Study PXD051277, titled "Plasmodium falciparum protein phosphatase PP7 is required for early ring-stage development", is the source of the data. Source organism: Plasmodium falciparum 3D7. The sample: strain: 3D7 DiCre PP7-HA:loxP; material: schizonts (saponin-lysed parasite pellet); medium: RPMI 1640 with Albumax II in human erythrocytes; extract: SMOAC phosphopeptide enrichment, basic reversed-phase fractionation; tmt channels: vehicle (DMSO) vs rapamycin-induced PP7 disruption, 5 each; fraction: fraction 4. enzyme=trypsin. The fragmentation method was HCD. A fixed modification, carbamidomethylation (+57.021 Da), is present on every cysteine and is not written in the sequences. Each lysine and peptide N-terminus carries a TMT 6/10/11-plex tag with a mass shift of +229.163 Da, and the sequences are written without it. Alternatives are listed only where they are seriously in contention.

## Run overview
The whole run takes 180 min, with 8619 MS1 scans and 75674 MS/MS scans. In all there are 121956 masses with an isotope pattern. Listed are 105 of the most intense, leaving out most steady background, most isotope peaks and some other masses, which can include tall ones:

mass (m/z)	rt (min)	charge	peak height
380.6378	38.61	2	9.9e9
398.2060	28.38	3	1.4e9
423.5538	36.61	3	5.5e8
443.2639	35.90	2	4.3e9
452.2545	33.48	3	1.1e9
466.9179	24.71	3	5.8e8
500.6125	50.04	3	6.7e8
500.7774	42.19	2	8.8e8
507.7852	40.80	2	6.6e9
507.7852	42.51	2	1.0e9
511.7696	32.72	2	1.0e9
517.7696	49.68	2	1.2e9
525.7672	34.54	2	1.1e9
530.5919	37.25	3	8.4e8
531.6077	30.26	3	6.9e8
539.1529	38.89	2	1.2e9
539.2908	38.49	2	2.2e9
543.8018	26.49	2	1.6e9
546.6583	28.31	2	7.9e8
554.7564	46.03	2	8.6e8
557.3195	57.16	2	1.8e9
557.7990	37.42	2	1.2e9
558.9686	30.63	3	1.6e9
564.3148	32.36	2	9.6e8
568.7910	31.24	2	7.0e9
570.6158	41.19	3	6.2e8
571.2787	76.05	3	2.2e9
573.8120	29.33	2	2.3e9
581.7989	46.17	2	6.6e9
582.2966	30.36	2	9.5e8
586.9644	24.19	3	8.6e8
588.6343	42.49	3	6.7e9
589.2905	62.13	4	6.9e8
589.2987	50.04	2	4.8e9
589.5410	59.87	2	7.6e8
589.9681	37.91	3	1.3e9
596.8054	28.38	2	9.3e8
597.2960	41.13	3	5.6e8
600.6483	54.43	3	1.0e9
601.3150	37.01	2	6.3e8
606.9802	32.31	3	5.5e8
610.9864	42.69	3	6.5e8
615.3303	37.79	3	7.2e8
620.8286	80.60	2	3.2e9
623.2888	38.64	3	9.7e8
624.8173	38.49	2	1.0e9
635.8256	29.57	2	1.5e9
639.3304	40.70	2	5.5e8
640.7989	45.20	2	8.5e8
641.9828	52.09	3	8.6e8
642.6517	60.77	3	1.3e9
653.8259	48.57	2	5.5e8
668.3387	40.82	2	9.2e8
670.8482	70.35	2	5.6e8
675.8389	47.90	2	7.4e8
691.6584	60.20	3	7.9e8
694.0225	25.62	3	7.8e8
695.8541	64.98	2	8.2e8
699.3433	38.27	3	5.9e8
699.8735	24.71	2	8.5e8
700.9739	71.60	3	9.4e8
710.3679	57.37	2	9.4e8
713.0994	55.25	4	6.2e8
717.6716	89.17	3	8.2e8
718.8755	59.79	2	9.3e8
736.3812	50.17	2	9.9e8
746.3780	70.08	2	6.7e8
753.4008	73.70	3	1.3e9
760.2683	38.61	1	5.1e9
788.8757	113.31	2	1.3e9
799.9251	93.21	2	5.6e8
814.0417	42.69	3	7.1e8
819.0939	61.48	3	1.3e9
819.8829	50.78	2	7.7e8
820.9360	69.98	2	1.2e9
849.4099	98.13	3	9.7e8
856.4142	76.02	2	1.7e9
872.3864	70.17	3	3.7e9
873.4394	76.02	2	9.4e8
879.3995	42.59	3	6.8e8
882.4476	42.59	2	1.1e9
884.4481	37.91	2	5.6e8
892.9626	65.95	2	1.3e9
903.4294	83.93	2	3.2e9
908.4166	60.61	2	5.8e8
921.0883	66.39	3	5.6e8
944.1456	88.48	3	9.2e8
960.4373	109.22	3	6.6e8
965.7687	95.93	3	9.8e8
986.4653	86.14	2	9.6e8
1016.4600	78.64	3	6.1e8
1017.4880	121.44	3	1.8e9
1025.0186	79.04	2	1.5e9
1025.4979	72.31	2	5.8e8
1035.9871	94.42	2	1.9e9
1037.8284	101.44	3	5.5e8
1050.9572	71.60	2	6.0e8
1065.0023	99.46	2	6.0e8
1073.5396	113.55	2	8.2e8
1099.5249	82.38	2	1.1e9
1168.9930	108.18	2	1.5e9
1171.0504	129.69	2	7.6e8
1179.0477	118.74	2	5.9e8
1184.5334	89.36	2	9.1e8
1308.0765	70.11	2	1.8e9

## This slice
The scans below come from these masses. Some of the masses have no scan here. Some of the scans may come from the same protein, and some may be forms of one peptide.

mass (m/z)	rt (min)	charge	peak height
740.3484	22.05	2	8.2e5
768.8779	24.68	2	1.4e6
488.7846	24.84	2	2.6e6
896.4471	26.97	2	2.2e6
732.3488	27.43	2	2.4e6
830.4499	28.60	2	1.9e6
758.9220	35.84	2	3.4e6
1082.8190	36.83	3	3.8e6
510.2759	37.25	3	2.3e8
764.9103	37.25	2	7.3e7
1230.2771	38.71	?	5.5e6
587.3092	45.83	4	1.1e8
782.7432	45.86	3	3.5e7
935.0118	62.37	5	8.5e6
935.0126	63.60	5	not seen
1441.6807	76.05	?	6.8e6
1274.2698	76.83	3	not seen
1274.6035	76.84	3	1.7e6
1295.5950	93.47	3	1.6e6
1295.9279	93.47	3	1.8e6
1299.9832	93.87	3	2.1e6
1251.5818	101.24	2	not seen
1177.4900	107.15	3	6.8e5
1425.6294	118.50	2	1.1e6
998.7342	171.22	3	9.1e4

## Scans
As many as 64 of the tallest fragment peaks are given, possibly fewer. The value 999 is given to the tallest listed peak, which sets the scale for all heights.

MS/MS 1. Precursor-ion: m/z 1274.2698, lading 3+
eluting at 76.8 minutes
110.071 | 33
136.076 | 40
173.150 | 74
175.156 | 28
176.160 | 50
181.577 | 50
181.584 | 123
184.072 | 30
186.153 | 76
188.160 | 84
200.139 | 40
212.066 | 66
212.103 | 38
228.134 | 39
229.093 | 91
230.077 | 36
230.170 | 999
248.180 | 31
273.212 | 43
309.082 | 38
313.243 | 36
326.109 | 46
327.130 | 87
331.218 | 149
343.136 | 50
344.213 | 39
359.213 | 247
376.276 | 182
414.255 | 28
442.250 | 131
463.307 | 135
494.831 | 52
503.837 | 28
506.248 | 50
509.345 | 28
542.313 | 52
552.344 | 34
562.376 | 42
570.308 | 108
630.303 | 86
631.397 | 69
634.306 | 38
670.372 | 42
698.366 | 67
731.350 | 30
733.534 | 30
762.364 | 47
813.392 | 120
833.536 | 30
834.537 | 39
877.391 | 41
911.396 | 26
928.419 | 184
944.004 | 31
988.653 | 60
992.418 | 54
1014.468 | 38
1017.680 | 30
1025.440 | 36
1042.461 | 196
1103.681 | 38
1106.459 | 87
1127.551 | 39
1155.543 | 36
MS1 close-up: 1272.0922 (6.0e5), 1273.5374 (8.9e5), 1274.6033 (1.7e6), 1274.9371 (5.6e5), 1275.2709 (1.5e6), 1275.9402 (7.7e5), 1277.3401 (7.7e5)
Assigned peaks:
  136.08 immonium Y
  230.17 tag ion
  327.13 int(PND)
  331.22 a1
  343.14 int(NNN)
  359.21 b1
  376.28 y1
  442.25 b2-CH4SO
  463.31 y2
  494.83 y5-H3PO4++
  506.25 b2
  552.34 y6-H3PO4++
  562.38 y3
  570.31 b3-CH4SO
  631.40 y4-H3PO4
  634.31 b3
  698.37 b4-CH4SO
  762.36 b4
  813.39 b5-CH4SO
  877.39 b5
  928.42 b6-CH4SO
  988.65 y5-H3PO4
  992.42 b6
  1042.46 b7-CH4SO
  1103.68 y6-H3PO4
  1106.46 b7
  1155.54 b8-CH4SO
Rank 1: EM[Oxidation]QQDDNINNNIYPNDLNNDDKS[Phospho]VSK 99%
Protein: Double-strand break repair protein MRE11 (PF3D7_0107800, A0A143ZUM0)

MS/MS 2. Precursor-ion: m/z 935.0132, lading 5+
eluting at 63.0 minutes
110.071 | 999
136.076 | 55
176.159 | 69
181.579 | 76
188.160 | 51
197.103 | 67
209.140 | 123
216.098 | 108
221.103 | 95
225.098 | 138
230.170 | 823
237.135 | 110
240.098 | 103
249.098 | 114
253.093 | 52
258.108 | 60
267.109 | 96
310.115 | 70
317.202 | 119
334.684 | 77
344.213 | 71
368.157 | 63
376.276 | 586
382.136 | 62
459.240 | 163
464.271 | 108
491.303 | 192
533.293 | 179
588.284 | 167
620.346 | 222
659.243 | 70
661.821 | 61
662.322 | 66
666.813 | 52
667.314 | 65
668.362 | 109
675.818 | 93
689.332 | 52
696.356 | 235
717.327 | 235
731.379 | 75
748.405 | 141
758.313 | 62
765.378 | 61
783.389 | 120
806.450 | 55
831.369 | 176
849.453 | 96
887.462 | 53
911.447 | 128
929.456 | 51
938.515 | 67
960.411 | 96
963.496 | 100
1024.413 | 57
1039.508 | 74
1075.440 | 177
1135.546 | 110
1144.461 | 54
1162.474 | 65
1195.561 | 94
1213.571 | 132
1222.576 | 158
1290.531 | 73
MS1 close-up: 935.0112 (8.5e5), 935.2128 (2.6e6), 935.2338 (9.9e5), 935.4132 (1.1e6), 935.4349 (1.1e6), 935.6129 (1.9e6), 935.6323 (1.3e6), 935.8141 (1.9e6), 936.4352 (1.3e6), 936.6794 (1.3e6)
Assigned peaks:
  110.07 immonium H
  136.08 immonium Y
  197.10 int(SH-CO)
  209.14 int(HV-CO)
  216.10 int(SQ)
  225.10 int(SH)
  230.17 tag ion
  237.14 int(HV)
  240.10 int(EQ-H2O)
  249.10 int(EH-H2O)
  253.09 int(HD)
  258.11 int(EQ)
  267.11 int(EH)
  310.12 int(DGH)
  317.20 b1
  376.28 y1
  382.14 int(HDE)
  464.27 b2
  491.30 y2
  533.29 b3-H3PO4
  620.35 y3
  675.82 b10-H3PO4++
  696.36 b4-H3PO4
  731.38 y4-NH3
  748.41 y4
  783.39 b5-H3PO4
  849.45 y5
  911.45 b6-H3PO4
  963.50 y6
  1039.51 b7-H3PO4
  1135.55 y8
  1213.57 b9-H3PO4
  1222.58 y9
Rank 1: SFS[Phospho]YSQQSSHVVSFDGHDEHVEQQEQHSGDNTQEDK 80%; alternatively SFSYS[Phospho]QQSSHVVSFDGHDEHVEQQEQHSGDNTQEDK 5%; alternatively anything else 15%
Positional isomers that this scan does not fully resolve.
Protein: Parasitophorous vacuolar protein 1 (PF3D7_1129100, Q8II72)

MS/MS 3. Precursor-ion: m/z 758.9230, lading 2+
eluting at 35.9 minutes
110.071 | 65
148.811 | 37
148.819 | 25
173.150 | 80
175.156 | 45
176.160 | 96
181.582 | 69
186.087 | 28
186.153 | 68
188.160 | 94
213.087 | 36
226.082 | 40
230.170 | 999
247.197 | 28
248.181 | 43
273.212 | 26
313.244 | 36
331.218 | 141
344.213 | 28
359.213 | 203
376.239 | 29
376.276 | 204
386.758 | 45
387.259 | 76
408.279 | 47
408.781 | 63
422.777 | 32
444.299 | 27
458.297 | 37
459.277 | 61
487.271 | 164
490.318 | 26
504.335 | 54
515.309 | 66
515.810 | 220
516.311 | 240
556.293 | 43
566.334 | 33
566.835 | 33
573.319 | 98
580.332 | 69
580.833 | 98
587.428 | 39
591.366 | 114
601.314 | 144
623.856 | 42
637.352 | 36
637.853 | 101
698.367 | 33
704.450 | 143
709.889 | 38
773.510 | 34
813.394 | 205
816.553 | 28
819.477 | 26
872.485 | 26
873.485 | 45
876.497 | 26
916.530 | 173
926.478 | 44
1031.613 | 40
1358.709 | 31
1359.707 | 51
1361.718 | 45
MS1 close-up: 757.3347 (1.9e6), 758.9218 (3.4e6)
Assigned peaks:
  230.17 tag ion
  331.22 a1
  344.21 y4-NH3++
  359.21 b1
  376.28 y1
  459.28 a2
  487.27 b2
  504.34 y2
  573.32 a3
  591.37 y3
  601.31 b3
  698.37 b4
  704.45 y4
  813.39 b5
  819.48 y5
  916.53 y6
  926.48 b6
Rank 1: EQNPDLSQK 99%
Protein: Parasitophorous vacuolar protein 1 (PF3D7_1129100, Q8II72)

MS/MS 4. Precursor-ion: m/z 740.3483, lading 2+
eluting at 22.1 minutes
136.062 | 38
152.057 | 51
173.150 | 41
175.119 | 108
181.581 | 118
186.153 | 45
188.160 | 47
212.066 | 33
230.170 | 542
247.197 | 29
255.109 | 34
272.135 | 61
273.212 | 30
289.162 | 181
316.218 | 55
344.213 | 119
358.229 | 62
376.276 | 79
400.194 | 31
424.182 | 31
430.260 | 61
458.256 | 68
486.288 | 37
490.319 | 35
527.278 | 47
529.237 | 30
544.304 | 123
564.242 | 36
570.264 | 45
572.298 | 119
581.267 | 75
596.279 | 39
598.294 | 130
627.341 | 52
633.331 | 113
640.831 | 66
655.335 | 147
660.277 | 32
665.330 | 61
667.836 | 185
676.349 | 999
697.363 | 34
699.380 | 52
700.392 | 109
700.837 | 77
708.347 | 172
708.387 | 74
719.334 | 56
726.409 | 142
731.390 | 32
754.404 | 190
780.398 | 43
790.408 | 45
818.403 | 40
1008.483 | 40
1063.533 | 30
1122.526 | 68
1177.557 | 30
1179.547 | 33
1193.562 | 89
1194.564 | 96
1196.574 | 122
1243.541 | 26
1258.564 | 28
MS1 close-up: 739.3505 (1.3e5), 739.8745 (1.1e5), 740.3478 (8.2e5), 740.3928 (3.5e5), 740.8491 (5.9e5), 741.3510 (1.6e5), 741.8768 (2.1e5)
Assigned peaks:
  175.12 y1
  230.17 tag ion
  272.14 y2-NH3
  289.16 y2
  316.22 a1
  344.21 b1
  400.19 y3-H2O
  430.26 a2
  458.26 b2
  544.30 a3
  572.30 b3
  598.29 y5-CH4SO
  655.34 b4-CH4SO
  697.36 y6-CH4SO
  708.35 precursor-CH4SO++
  719.33 b4
  754.40 b5-CH4SO
  790.41 a5
  818.40 b5
Rank 1: NNNM[Oxidation]VPM[Oxidation]ENR 99%
Protein: Parasitophorous vacuolar protein 1 (PF3D7_1129100, Q8II72)

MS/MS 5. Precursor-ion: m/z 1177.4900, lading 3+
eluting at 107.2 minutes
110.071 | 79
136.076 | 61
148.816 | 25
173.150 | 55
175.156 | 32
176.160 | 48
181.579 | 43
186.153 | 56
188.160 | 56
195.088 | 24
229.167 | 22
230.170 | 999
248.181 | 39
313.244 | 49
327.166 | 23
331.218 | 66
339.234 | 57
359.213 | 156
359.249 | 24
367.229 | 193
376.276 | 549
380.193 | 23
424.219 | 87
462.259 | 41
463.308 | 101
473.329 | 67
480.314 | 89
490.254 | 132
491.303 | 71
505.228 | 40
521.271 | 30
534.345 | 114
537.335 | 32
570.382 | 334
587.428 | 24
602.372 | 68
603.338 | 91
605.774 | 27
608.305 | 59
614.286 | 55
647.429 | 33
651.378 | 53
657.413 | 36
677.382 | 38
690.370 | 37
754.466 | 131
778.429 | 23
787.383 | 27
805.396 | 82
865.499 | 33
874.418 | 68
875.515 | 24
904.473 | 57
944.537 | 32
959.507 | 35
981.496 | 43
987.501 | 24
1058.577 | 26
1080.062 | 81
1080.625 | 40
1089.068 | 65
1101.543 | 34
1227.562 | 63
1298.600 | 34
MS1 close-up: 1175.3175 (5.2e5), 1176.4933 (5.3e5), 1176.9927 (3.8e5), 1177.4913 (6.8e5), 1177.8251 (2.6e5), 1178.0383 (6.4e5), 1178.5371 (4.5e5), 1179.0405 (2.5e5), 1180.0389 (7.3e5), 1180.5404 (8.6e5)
Assigned peaks: none
Rank 1: no peptide assigned

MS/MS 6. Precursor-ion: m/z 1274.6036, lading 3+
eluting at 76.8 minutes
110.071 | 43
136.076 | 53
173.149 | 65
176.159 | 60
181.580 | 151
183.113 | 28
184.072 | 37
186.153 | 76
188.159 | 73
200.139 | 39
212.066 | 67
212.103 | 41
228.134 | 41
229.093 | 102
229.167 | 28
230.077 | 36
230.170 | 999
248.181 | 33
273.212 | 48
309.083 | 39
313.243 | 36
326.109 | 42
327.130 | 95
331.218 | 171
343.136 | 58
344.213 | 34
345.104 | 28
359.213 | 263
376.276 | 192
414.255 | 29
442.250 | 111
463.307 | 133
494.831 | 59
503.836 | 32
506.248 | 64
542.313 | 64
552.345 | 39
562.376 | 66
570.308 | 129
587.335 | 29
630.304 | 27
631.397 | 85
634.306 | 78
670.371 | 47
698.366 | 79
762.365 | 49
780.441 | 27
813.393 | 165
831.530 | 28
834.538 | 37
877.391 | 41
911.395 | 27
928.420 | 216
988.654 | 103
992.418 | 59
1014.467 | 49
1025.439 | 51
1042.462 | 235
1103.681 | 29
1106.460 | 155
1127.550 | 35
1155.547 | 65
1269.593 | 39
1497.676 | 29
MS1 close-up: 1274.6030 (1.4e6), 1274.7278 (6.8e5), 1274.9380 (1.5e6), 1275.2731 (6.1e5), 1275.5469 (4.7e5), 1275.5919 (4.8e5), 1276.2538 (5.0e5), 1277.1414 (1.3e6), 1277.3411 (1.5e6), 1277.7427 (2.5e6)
Assigned peaks:
  136.08 immonium Y
  230.17 tag ion
  327.13 int(PND)
  331.22 a1
  343.14 int(NNN)
  345.10 int(DDN)
  359.21 b1
  376.28 y1
  442.25 b2-CH4SO
  463.31 y2
  494.83 y5-H3PO4++
  506.25 b2
  552.35 y6-H3PO4++
  562.38 y3
  570.31 b3-CH4SO
  631.40 y4-H3PO4
  634.31 b3
  698.37 b4-CH4SO
  762.37 b4
  780.44 y10-H3PO4++
  813.39 b5-CH4SO
  877.39 b5
  928.42 b6-CH4SO
  988.65 y5-H3PO4
  992.42 b6
  1042.46 b7-CH4SO
  1103.68 y6-H3PO4
  1106.46 b7
  1155.55 b8-CH4SO
  1269.59 b9-CH4SO
  1497.68 b11-CH4SO
Rank 1: EM[Oxidation]QQDDNINNNIYPNDLNNDDKS[Phospho]VSK isolated at M+1 99%
Protein: Double-strand break repair protein MRE11 (PF3D7_0107800, A0A143ZUM0)

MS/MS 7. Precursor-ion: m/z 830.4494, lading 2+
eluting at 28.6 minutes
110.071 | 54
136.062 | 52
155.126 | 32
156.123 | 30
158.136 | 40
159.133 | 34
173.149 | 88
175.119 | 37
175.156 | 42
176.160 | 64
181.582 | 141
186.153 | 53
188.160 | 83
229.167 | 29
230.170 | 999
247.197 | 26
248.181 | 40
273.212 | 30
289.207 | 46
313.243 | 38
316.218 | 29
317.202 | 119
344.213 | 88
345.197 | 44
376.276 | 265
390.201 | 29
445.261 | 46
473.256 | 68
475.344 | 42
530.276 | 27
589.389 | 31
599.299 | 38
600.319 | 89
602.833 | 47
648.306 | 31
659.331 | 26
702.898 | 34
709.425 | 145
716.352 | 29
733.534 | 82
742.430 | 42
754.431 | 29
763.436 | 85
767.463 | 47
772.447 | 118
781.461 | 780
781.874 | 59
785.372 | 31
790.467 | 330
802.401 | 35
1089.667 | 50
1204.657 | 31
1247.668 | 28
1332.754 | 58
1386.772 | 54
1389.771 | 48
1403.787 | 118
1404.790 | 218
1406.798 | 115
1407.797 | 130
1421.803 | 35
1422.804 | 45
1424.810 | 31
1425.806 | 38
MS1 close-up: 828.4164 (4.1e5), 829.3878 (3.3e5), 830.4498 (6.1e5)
Assigned peaks:
  230.17 tag ion
  316.22 a1
  344.21 b1
  376.28 y1
  445.26 a2
  473.26 b2
  530.28 b3
  599.30 b4-H3PO4
  733.53 y2
  781.46 precursor-H3PO4++
  1089.67 y6-H3PO4
Rank 1: NEGS[Phospho]TEKK 60%; alternatively NEGST[Phospho]EKK 20%; alternatively anything else 20%
Positional isomers that this scan does not fully resolve.
Protein: Uncharacterized protein (PF3D7_1237900, Q8I544)

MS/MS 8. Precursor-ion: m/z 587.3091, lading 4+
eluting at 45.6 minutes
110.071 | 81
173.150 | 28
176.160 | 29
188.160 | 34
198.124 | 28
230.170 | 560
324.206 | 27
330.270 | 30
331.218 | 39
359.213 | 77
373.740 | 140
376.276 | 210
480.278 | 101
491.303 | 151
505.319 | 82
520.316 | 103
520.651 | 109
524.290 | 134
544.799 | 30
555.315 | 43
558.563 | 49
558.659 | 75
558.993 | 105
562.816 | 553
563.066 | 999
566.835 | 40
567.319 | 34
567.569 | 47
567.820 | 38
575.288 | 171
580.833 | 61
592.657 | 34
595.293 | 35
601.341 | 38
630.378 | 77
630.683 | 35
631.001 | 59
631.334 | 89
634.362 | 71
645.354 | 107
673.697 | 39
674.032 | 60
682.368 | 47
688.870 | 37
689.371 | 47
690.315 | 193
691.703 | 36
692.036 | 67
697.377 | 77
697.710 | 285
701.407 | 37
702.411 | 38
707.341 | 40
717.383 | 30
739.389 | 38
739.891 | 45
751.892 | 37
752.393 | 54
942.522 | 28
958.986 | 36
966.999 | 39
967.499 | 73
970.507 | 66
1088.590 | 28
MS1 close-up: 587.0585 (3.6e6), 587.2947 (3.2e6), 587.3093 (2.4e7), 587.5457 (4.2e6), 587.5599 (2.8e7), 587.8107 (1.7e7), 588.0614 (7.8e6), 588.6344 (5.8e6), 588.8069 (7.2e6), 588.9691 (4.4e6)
Assigned peaks:
  230.17 tag ion
  324.21 y3++
  331.22 a1
  359.21 b1
  373.74 y4++
  376.28 y1
  480.28 y7-H3PO4++
  491.30 y2
  524.29 b5++
  544.80 y8-H3PO4++
  562.82 precursor-H3PO4++++
  563.07 precursor-H3PO4++++ iso1
  575.29 b3
  580.83 b6++
  601.34 y9-H3PO4++
  630.38 y3-NH3
  645.35 b7++
  688.87 b8++
  689.37 int(TDDK)
  690.32 b4
  701.41 int(DDKI)
  717.38 b9++
  751.89 b10-H3PO4++
  752.39 b10-H3PO4++ iso1
  1088.59 y8-H3PO4
Rank 1: ETDDKIESGS[Phospho]VRDK 95%
Protein: Uncharacterized protein (PF3D7_1237900, Q8I544)

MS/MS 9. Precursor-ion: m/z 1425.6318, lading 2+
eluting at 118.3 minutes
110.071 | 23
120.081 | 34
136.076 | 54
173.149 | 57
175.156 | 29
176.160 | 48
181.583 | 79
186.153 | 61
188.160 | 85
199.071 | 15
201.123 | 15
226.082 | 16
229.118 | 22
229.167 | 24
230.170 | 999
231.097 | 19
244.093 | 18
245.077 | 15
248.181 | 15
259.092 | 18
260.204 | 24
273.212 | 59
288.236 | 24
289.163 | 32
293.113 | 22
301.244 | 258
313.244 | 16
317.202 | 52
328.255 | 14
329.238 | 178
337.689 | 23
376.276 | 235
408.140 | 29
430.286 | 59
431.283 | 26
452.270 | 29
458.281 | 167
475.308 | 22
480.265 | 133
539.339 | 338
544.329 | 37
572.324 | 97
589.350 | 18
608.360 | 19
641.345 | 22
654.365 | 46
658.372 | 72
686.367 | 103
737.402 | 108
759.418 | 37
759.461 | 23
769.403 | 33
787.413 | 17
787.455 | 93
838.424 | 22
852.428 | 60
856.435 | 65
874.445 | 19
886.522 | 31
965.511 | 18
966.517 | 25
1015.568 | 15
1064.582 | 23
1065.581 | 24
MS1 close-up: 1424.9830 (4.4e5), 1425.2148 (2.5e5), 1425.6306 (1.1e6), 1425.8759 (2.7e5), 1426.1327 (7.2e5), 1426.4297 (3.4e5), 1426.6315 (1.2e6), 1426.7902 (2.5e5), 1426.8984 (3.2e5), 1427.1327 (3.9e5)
Assigned peaks:
  136.08 immonium Y
  230.17 tag ion
  301.24 a1
  329.24 b1
  376.28 y1
  430.29 a2
  458.28 b2
  539.34 y2
  544.33 a3
  572.32 b3
  654.37 y3
  658.37 a4
  686.37 b4
  737.40 y4-CH4SO
  759.42 a5
  769.40 b5-H2O
  787.41 b5
  852.43 y5-CH4SO
  856.44 b6-H2O
  874.45 b6
  965.51 y6-CH4SO
  1064.58 y7-CH4SO
  1065.58 y7-CH4SO iso1
Rank 1: VENNTSMTEY[Phospho]EDVIDM[Oxidation]DYK 40%; alternatively VENNTSM[Oxidation]TEY[Phospho]EDVIDMDYK 30%; alternatively VENNTSMT[Phospho]EYEDVIDM[Oxidation]DYK 20%
Positional isomers that this scan does not fully resolve.
Protein: Uncharacterized protein (PF3D7_1237900, Q8I544)

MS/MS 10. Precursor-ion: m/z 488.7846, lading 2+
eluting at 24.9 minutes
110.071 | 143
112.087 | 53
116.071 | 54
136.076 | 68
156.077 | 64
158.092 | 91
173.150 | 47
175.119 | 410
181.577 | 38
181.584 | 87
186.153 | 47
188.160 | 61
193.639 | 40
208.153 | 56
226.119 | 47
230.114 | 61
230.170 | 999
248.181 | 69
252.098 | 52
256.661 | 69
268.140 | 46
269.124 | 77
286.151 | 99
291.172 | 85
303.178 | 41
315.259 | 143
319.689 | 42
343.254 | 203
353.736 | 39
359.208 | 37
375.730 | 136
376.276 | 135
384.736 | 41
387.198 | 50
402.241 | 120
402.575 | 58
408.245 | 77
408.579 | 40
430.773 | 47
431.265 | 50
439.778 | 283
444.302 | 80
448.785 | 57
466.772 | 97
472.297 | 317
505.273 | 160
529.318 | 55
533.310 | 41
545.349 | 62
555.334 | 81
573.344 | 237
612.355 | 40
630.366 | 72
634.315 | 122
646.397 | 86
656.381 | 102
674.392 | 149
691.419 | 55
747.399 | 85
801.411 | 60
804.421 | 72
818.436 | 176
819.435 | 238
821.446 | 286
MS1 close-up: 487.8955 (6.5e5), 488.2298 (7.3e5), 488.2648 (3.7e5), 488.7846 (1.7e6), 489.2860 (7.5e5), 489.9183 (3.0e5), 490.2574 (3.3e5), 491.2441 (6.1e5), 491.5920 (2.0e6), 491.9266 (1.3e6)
Assigned peaks: none
Rank 1: no peptide assigned

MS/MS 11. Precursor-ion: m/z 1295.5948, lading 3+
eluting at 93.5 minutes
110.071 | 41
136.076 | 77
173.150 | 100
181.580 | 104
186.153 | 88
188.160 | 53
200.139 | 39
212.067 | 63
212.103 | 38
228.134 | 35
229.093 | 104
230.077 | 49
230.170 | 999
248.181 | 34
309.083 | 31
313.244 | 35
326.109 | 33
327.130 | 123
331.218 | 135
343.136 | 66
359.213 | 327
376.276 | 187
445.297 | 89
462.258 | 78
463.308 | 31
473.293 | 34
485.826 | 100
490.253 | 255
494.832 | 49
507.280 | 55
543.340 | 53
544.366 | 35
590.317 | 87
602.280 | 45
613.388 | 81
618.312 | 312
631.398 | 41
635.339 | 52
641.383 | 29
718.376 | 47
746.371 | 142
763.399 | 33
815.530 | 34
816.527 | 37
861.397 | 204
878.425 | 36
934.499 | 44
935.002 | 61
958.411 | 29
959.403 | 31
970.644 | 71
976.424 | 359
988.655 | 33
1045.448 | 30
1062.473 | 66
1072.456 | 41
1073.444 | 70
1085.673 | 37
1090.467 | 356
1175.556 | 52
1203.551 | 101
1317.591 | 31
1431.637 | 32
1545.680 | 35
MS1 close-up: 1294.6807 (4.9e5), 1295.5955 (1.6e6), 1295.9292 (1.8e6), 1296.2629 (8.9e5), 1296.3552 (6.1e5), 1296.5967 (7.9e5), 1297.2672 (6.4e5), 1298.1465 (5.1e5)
Relative to scan 1, the neutral mass is about 63.97 Da heavier. Recurring here: that scan's b1, y1 and y2.
Assigned peaks:
  136.08 immonium Y
  200.14 int(NI-CO)
  212.10 int(PN)
  228.13 int(NI)
  229.09 int(NN)
  230.08 int(DN)
  230.17 tag ion
  327.13 int(PND)
  331.22 a1
  343.14 int(NNN)
  359.21 b1
  376.28 y1
  445.30 y2-H2O
  462.26 a2
  463.31 y2
  473.29 int(DK)
  490.25 b2
  494.83 y5-H3PO4++
  544.37 y3-H2O
  590.32 a3
  618.31 b3
  631.40 y4-H3PO4
  718.38 a4
  746.37 b4
  861.40 b5
  878.43 y11-NH3++
  958.41 b6-H2O
  959.40 b6-NH3
  976.42 b6
  988.66 y5-H3PO4
  1062.47 a7
  1072.46 b7-H2O
  1073.44 b7-NH3
  1090.47 b7
  1175.56 a8
  1203.55 b8
  1317.59 b9
  1431.64 b10
  1545.68 b11
Rank 1: EMQQDDNINNNIY[Phospho]PNDLNNDDKS[Phospho]VSK 50%; alternatively EMQQDDNINNNIY[Phospho]PNDLNNDDKSVS[Phospho]K 45%
Positional isomers that this scan does not fully resolve.
Protein: Double-strand break repair protein MRE11 (PF3D7_0107800, A0A143ZUM0)

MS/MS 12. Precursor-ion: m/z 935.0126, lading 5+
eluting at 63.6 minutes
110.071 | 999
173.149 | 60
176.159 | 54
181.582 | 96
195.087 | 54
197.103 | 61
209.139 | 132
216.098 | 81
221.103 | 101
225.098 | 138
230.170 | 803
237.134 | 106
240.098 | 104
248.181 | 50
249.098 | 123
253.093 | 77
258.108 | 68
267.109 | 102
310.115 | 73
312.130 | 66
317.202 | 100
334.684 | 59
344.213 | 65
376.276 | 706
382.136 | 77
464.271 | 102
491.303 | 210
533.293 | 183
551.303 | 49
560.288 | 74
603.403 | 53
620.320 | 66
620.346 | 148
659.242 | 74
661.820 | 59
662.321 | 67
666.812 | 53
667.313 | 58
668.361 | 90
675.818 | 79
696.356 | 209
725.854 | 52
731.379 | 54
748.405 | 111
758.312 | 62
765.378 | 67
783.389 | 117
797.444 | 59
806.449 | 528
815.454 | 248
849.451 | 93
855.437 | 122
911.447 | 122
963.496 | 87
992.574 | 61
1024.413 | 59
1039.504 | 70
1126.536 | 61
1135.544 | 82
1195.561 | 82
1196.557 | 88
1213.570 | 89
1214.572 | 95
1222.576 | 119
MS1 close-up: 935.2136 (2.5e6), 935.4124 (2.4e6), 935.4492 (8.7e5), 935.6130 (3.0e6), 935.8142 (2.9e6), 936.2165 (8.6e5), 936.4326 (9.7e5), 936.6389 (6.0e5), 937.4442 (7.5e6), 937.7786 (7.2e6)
Assigned peaks:
  110.07 immonium H
  195.09 int(GH)
  197.10 int(SH-CO)
  209.14 int(HV-CO)
  216.10 int(QS)
  225.10 int(SH)
  230.17 tag ion
  237.13 int(HV)
  240.10 int(EQ-H2O)
  249.10 int(EH-H2O)
  253.09 int(HD)
  258.11 int(EQ)
  267.11 int(EH)
  310.12 int(DGH)
  312.13 int(SSH)
  317.20 b1
  376.28 y1
  382.14 int(HDE)
  464.27 b2
  491.30 y2
  533.29 b3-H2O
  551.30 b3
  620.35 y3
  675.82 b10-H3PO4++
  696.36 b4-H2O
  731.38 y4-NH3
  748.41 y4
  783.39 b5-H3PO4
  849.45 y5
  911.45 b6-H3PO4
  963.50 y6
  1039.50 b7-H3PO4
  1126.54 b8-H3PO4
  1135.54 y8
  1213.57 b9-H3PO4
  1214.57 b9-H3PO4 iso1
  1222.58 y9
Rank 1: SFSYS[Phospho]QQSSHVVSFDGHDEHVEQQEQHSGDNTQEDK 55%; alternatively SFS[Phospho]YSQQSSHVVSFDGHDEHVEQQEQHSGDNTQEDK 30%; alternatively anything else 15%
Positional isomers that this scan does not fully resolve.
Protein: Parasitophorous vacuolar protein 1 (PF3D7_1129100, Q8II72)

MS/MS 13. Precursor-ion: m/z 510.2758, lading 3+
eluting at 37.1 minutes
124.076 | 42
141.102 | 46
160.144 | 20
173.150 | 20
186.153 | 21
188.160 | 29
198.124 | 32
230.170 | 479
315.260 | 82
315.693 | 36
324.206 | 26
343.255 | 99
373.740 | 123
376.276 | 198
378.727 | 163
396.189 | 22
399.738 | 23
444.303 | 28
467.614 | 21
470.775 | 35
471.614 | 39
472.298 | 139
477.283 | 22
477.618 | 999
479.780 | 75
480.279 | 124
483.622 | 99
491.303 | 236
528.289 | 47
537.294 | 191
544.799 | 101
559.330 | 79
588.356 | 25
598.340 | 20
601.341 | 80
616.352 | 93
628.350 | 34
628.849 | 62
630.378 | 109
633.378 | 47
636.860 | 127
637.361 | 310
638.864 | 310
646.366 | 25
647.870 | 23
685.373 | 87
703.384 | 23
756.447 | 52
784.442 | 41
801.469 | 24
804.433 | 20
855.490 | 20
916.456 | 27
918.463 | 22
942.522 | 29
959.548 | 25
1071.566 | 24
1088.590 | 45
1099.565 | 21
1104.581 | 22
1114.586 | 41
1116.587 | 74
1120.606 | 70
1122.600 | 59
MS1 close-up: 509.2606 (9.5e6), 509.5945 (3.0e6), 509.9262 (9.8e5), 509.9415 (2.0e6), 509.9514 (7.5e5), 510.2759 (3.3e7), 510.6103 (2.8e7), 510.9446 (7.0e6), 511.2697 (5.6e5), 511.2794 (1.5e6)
Relative to scan 8, the neutral mass is about 817.40 Da lighter. The peaks in common include scan 8's y1, y2, y3++ and y4++.
Assigned peaks:
  230.17 tag ion
  315.26 a1
  315.69 y3-NH3++
  324.21 y3++
  343.26 b1
  373.74 y4++
  376.28 y1
  444.30 a2
  470.78 b7-H3PO4++
  472.30 b2
  477.62 precursor-H3PO4+++
  480.28 y7-H3PO4++
  491.30 y2
  528.29 b8-H3PO4++
  544.80 y8-H3PO4++
  559.33 b3
  588.36 a4
  598.34 b4-H2O
  616.35 b4
  630.38 y3-NH3
  685.37 b5-H3PO4
  784.44 b6-H3PO4
  959.55 y7-H3PO4
  1088.59 y8-H3PO4
Rank 1: IESGS[Phospho]VRDK 99%
Protein: Uncharacterized protein (PF3D7_1237900, Q8I544)

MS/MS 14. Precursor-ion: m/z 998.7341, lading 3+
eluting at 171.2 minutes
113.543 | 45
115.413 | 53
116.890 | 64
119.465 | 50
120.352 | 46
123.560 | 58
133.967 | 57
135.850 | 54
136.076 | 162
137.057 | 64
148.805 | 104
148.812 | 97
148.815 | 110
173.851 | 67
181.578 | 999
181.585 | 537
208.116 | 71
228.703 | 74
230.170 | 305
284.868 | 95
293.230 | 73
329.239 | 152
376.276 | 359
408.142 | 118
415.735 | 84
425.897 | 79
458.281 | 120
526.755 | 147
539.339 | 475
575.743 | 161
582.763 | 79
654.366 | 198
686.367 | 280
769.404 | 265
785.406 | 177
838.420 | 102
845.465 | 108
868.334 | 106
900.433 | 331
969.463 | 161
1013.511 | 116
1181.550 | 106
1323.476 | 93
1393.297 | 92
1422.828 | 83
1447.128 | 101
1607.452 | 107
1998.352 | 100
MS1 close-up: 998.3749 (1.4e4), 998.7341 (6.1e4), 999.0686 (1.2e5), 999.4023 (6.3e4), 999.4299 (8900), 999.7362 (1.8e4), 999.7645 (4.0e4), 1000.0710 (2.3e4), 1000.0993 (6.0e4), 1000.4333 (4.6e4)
Assigned peaks:
  136.08 immonium Y
  230.17 tag ion
  329.24 b1
  376.28 y1
  408.14 int(YED)
  458.28 b2
  539.34 y2
  654.37 y3
  686.37 b4
  769.40 b5-H3PO4
  785.41 y4
  900.43 y5
  1013.51 y6
Rank 1: VENNT[Phospho]S[Phospho]MT[Phospho]EYEDVIDMDYK 40%; alternatively VENNT[Phospho]S[Phospho]MTEY[Phospho]EDVIDMDYK 25%; alternatively VENNT[Phospho]SMT[Phospho]EY[Phospho]EDVIDMDYK 20%; alternatively VENNTS[Phospho]MT[Phospho]EY[Phospho]EDVIDMDYK 10%
Positional isomers that this scan does not fully resolve.
Protein: Uncharacterized protein (PF3D7_1237900, Q8I544)

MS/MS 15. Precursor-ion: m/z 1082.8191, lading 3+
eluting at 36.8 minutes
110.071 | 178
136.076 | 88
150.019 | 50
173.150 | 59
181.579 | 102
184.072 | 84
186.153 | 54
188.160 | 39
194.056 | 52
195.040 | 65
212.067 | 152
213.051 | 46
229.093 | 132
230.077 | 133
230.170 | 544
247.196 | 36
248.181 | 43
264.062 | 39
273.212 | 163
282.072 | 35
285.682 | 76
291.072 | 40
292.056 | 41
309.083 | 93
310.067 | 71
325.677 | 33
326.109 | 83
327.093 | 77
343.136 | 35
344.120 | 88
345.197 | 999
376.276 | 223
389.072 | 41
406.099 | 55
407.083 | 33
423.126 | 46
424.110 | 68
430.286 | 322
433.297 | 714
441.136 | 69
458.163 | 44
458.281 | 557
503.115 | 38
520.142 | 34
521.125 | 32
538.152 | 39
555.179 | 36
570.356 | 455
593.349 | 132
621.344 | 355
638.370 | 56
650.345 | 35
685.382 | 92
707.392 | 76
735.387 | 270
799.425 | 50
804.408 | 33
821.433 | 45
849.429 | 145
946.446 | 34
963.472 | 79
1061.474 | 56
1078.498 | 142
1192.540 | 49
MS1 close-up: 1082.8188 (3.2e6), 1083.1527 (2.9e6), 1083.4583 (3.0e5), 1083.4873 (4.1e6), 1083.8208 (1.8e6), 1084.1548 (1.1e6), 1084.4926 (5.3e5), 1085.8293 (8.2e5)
Assigned peaks:
  110.07 immonium H
  136.08 immonium Y
  229.09 int(NN)
  230.08 int(ND)
  230.17 tag ion
  285.68 y3++
  343.14 int(NNN)
  344.12 int(NND)
  345.20 b1
  376.28 y1
  430.29 a2
  433.30 y2
  458.16 int(NNND)
  458.28 b2
  570.36 y3
  593.35 a3
  621.34 b3
  685.38 y4
  707.39 a4
  735.39 b4
  799.43 y5
  821.43 a5
  849.43 b5
  946.45 b6-NH3
  963.47 b6
  1061.47 b7-NH3
  1078.50 b7
  1192.54 b8
Rank 1: DIYNNNDNNNDNINDNNNNNDHGK 99%
Protein: Double-strand break repair protein MRE11 (PF3D7_0107800, A0A143ZUM0)

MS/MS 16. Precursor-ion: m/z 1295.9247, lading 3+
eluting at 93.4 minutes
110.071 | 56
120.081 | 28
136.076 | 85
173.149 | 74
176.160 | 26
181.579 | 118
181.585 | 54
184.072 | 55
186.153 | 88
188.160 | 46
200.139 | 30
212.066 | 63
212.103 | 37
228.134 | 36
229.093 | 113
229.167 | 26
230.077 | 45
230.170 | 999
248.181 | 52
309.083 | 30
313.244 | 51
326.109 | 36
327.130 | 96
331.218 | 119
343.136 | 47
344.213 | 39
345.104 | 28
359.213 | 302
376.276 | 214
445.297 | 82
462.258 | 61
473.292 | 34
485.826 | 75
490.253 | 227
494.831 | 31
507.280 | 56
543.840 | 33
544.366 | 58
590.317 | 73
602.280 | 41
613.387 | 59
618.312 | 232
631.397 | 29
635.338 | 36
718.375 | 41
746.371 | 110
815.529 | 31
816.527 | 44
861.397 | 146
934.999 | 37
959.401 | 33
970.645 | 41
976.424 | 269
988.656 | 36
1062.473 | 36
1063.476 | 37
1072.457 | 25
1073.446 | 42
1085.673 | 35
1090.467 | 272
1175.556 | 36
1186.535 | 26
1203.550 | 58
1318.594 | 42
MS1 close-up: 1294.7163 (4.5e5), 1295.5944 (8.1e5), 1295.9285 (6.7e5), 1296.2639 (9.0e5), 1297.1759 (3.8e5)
Assigned peaks:
  136.08 immonium Y
  200.14 int(NI-CO)
  212.10 int(PN)
  228.13 int(NI)
  229.09 int(NN)
  230.08 int(DN)
  230.17 tag ion
  327.13 int(PND)
  331.22 a1
  343.14 int(NNN)
  345.10 int(DDN)
  359.21 b1
  376.28 y1
  445.30 y2-H3PO4
  462.26 a2
  473.29 int(DK)
  490.25 b2
  494.83 y5-H3PO4++
  544.37 y3-H3PO4
  590.32 a3
  618.31 b3
  631.40 y4-H3PO4
  718.38 a4
  746.37 b4
  861.40 b5
  959.40 b6-NH3
  976.42 b6
  988.66 y5-H3PO4
  1062.47 a7
  1063.48 a7 iso1
  1072.46 b7-H2O
  1073.45 b7-NH3
  1090.47 b7
  1175.56 a8
  1186.54 b8-NH3
  1203.55 b8
Rank 1: EMQQDDNINNNIY[Phospho]PNDLNNDDKSVS[Phospho]K isolated at M+1 95%
Protein: Double-strand break repair protein MRE11 (PF3D7_0107800, A0A143ZUM0)

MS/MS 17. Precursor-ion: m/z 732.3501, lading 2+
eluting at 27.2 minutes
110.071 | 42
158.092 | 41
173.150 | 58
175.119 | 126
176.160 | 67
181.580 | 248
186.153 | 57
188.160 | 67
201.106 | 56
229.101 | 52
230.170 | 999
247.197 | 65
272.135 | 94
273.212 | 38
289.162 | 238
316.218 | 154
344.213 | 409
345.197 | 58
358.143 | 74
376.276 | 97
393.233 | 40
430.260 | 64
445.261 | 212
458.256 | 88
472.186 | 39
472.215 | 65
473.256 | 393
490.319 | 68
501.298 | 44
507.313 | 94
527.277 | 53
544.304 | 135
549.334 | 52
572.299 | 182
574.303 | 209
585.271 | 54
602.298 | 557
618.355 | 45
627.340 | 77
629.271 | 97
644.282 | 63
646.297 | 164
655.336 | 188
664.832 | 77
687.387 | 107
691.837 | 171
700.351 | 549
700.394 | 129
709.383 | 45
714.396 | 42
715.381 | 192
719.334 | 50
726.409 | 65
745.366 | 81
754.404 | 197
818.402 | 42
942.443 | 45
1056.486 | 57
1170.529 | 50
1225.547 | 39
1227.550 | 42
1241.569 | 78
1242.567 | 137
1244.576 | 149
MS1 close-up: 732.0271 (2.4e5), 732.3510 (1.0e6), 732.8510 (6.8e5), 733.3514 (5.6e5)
Relative to scan 4, this peptide measures about 16.00 Da lighter. Recurring here: that scan's b1, b2, b3, b4, b5, y1 and y2.
Assigned peaks:
  158.09 y1-NH3
  175.12 y1
  230.17 tag ion
  272.14 y2-NH3
  289.16 y2
  316.22 a1
  344.21 b1
  358.14 int(PME)
  430.26 a2
  458.26 b2
  472.19 int(PMEN)
  544.30 a3
  572.30 b3
  629.27 y5-NH3
  646.30 y5
  655.34 b4-CH4SO
  700.35 precursor-CH4SO++
  719.33 b4
  745.37 y6
  754.40 b5-CH4SO
  818.40 b5
  942.44 y8-CH4SO
  1056.49 y9-CH4SO
Rank 1: NNNM[Oxidation]VPMENR 99%
Protein: Parasitophorous vacuolar protein 1 (PF3D7_1129100, Q8II72)

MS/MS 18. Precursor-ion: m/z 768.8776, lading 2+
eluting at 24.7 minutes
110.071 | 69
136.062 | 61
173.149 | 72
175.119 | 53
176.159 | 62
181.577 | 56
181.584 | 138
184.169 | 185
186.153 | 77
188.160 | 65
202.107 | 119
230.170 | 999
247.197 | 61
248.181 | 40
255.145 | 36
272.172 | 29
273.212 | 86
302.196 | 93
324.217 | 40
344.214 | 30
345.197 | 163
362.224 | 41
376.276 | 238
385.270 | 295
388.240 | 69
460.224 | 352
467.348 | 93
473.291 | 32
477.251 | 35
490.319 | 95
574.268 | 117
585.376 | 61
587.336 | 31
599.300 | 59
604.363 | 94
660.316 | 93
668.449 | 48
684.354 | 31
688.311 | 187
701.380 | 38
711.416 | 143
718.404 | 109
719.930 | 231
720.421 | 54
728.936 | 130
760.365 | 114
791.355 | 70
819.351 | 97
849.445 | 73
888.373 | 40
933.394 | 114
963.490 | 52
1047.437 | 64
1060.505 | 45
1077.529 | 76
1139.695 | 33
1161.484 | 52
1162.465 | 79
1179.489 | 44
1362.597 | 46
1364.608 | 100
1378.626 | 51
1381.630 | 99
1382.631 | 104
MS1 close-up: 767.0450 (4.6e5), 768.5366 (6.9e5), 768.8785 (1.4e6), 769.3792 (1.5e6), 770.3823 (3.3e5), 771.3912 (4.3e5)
Assigned peaks:
  230.17 tag ion
  345.20 b1
  376.28 y1
  460.22 b2
  473.29 y2-NH3
  490.32 y2
  574.27 b3
  587.34 y3-NH3
  604.36 y3
  660.32 a4
  688.31 b4
  701.38 y4-NH3
  718.40 y4
  760.37 precursor-NH3++
  791.36 a5
  819.35 b5
  849.45 y5
  933.39 b6
  963.49 y6
  1047.44 b7
  1060.51 y7-NH3
  1077.53 y7
  1161.48 b8
Rank 1: DDNNMNNNK 99%
Protein: Double-strand break repair protein MRE11 (PF3D7_0107800, A0A143ZUM0)

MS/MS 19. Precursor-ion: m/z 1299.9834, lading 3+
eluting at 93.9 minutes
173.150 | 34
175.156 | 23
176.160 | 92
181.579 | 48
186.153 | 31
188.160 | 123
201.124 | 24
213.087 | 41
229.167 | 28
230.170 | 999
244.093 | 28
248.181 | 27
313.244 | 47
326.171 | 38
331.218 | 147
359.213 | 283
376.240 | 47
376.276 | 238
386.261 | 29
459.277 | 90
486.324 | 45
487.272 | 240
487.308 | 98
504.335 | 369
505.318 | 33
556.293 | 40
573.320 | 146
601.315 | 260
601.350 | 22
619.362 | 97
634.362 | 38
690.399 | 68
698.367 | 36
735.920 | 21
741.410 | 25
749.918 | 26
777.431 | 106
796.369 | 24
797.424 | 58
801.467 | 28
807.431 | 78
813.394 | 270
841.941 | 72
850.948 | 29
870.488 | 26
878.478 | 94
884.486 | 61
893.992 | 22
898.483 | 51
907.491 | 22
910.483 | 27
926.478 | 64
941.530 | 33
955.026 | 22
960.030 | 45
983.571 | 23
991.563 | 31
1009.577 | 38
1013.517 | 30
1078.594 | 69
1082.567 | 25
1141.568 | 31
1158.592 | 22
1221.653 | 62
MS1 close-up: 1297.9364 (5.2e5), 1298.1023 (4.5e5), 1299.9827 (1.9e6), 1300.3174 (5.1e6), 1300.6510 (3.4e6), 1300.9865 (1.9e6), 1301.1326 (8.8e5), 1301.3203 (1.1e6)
Relative to scan 3, this peptide measures about 2381.10 Da heavier. The peaks in common include scan 3's b1, b2, b3, b4, b5, b6, y1 and y2.
Assigned peaks:
  201.12 int(LS)
  213.09 int(PD)
  230.17 tag ion
  244.09 int(NE)
  326.17 int(PDL)
  331.22 a1
  359.21 b1
  376.28 y1
  459.28 a2
  486.32 y2-H2O
  487.27 b2
  487.31 y2-NH3
  504.34 y2
  573.32 a3
  601.32 b3
  601.35 y3-H2O
  619.36 y3
  690.40 y4
  698.37 b4
  741.41 b9-NH3++
  749.92 b9++
  777.43 y5
  796.37 b5-NH3
  807.43 b10++
  813.39 b5
  841.94 b11-H3PO4++
  878.48 y6
  898.48 b12-H3PO4++
  926.48 b6
  955.03 b13-H3PO4++
  991.56 y7
  1013.52 b7
  1078.59 y8
  1141.57 b8
Rank 1: EQNPDLSQKDS[Phospho]LILNENNNDSLTSADQK 99%
Protein: Parasitophorous vacuolar protein 1 (PF3D7_1129100, Q8II72)

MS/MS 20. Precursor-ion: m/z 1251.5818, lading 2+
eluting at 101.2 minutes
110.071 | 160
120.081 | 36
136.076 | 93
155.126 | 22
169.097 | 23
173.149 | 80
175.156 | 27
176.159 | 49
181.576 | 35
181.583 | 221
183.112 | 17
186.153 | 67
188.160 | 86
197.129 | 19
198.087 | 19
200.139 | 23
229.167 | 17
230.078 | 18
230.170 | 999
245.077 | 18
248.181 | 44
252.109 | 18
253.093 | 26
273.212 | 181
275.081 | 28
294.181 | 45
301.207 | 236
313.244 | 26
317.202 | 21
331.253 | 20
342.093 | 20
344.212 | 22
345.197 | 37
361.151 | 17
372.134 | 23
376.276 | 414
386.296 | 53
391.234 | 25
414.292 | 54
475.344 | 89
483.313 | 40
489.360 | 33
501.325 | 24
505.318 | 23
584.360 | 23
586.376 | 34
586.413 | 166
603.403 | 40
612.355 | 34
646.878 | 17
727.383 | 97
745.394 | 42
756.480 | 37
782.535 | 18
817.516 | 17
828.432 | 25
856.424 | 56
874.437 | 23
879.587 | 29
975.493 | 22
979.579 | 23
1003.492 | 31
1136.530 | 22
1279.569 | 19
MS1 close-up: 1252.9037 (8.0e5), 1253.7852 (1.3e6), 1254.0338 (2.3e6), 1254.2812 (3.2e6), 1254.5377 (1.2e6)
Assigned peaks:
  120.08 immonium F
  136.08 immonium Y
  230.17 tag ion
  273.21 a1
  301.21 b1
  376.28 y1
  386.30 a2
  414.29 b2
  475.34 y2
  483.31 b3-H3PO4
  586.38 y3-NH3
  603.40 y3
  612.36 b4-H3PO4
  727.38 b5-H3PO4
  856.42 b6-H3PO4
  979.58 y6
  1003.49 b7-H3PO4
Rank 1: AIS[Phospho]EDEFCNM[Oxidation]YNVQVK isolated at M+1 80%; alternatively AISEDEFCNM[Oxidation]Y[Phospho]NVQVK isolated at M+1 15%
Positional isomers that this scan does not fully resolve.
Protein: Double-strand break repair protein MRE11 (PF3D7_0107800, A0A143ZUM0)

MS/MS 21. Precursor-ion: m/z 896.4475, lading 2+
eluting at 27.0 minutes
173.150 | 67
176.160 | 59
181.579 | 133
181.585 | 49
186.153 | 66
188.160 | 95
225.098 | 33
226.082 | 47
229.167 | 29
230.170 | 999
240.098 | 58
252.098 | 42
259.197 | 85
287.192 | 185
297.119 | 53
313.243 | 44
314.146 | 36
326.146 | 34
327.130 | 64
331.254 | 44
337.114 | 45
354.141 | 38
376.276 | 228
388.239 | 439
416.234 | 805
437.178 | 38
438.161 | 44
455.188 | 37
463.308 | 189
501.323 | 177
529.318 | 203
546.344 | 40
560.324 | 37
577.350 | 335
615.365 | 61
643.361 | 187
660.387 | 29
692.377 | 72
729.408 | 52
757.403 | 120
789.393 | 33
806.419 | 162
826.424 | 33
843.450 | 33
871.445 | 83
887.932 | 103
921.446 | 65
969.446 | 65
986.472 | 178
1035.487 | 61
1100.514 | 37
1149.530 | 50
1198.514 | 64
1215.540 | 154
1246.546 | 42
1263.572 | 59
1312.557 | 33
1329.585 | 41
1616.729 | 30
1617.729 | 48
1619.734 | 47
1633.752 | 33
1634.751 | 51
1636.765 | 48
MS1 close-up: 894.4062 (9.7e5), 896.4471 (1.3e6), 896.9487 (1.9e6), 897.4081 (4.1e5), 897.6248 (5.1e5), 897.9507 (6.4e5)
Assigned peaks:
  230.17 tag ion
  259.20 a1
  287.19 b1
  376.28 y1
  388.24 a2
  416.23 b2
  463.31 y2
  501.32 a3
  529.32 b3
  560.32 y3-NH3
  577.35 y3
  615.37 a4
  643.36 b4
  692.38 y4
  729.41 a5
  757.40 b5
  789.39 y5-NH3
  806.42 y5
  843.45 a6
  871.45 b6
  887.93 precursor-NH3++
  921.45 y6
  969.45 b7-NH3
  986.47 b7
  1035.49 y7
  1100.51 b8
  1149.53 y8
  1198.51 b9-NH3
  1215.54 b9
  1246.55 y9-NH3
  1263.57 y9
  1312.56 b10-NH3
  1329.59 b10
Rank 1: GEINNNDNDNSK 99%
Protein: Uncharacterized protein (PF3D7_1237900, Q8I544)

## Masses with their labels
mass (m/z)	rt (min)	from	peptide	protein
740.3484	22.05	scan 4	NNNM[Oxidation]VPM[Oxidation]ENR	Parasitophorous vacuolar protein 1 (Q8II72)
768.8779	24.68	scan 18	DDNNMNNNK	Double-strand break repair protein MRE11 (A0A143ZUM0)
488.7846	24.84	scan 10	unknown	-
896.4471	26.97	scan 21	GEINNNDNDNSK	Uncharacterized protein (Q8I544)
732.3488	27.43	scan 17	NNNM[Oxidation]VPMENR	Parasitophorous vacuolar protein 1 (Q8II72)
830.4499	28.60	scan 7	NEGS[Phospho]TEKK (site uncertain)	Uncharacterized protein (Q8I544)
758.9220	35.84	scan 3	EQNPDLSQK	Parasitophorous vacuolar protein 1 (Q8II72)
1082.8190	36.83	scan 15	DIYNNNDNNNDNINDNNNNNDHGK	Double-strand break repair protein MRE11 (A0A143ZUM0)
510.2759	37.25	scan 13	IESGS[Phospho]VRDK	Uncharacterized protein (Q8I544)
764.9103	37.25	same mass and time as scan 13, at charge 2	IESGS[Phospho]VRDK	Uncharacterized protein (Q8I544)
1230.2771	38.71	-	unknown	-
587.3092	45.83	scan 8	ETDDKIESGS[Phospho]VRDK	Uncharacterized protein (Q8I544)
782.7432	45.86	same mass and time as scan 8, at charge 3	ETDDKIESGS[Phospho]VRDK	Uncharacterized protein (Q8I544)
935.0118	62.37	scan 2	SFS[Phospho]YSQQSSHVVSFDGHDEHVEQQEQHSGDNTQEDK (site uncertain)	Parasitophorous vacuolar protein 1 (Q8II72)
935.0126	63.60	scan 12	SFSYS[Phospho]QQSSHVVSFDGHDEHVEQQEQHSGDNTQEDK (site uncertain)	Parasitophorous vacuolar protein 1 (Q8II72)
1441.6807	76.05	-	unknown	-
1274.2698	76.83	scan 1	EM[Oxidation]QQDDNINNNIYPNDLNNDDKS[Phospho]VSK	Double-strand break repair protein MRE11 (A0A143ZUM0)
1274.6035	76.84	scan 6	EM[Oxidation]QQDDNINNNIYPNDLNNDDKS[Phospho]VSK isolated at M+1	Double-strand break repair protein MRE11 (A0A143ZUM0)
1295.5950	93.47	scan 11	EMQQDDNINNNIY[Phospho]PNDLNNDDKS[Phospho]VSK (site uncertain)	Double-strand break repair protein MRE11 (A0A143ZUM0)
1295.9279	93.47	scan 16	EMQQDDNINNNIY[Phospho]PNDLNNDDKSVS[Phospho]K isolated at M+1	Double-strand break repair protein MRE11 (A0A143ZUM0)
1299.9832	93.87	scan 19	EQNPDLSQKDS[Phospho]LILNENNNDSLTSADQK	Parasitophorous vacuolar protein 1 (Q8II72)
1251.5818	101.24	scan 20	AIS[Phospho]EDEFCNM[Oxidation]YNVQVK isolated at M+1 (site uncertain)	Double-strand break repair protein MRE11 (A0A143ZUM0)
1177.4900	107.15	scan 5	unknown	-
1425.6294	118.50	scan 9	VENNTSMTEY[Phospho]EDVIDM[Oxidation]DYK (site uncertain)	Uncharacterized protein (Q8I544)
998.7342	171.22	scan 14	VENNT[Phospho]S[Phospho]MT[Phospho]EYEDVIDMDYK (site uncertain)	Uncharacterized protein (Q8I544)

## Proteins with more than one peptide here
- Scans 1, 6, 11, 15, 16, 18 and 20: 4 peptides of Double-strand break repair protein MRE11 (PF3D7_0107800, A0A143ZUM0). These scans cover residues 111-119, 429-470 and 1079-1102 of its 1233 residues.
- Scans 2, 3, 4, 12, 17 and 19: 4 peptides of Parasitophorous vacuolar protein 1 (PF3D7_1129100, Q8II72). These scans cover residues 196-269 of its 452 residues.
- Scans 7, 8, 9, 13, 14 and 21: 5 peptides of Uncharacterized protein (PF3D7_1237900, Q8I544). These scans cover residues 858-876, 896-907, 1139-1152 and 1154-1161 of its 1188 residues.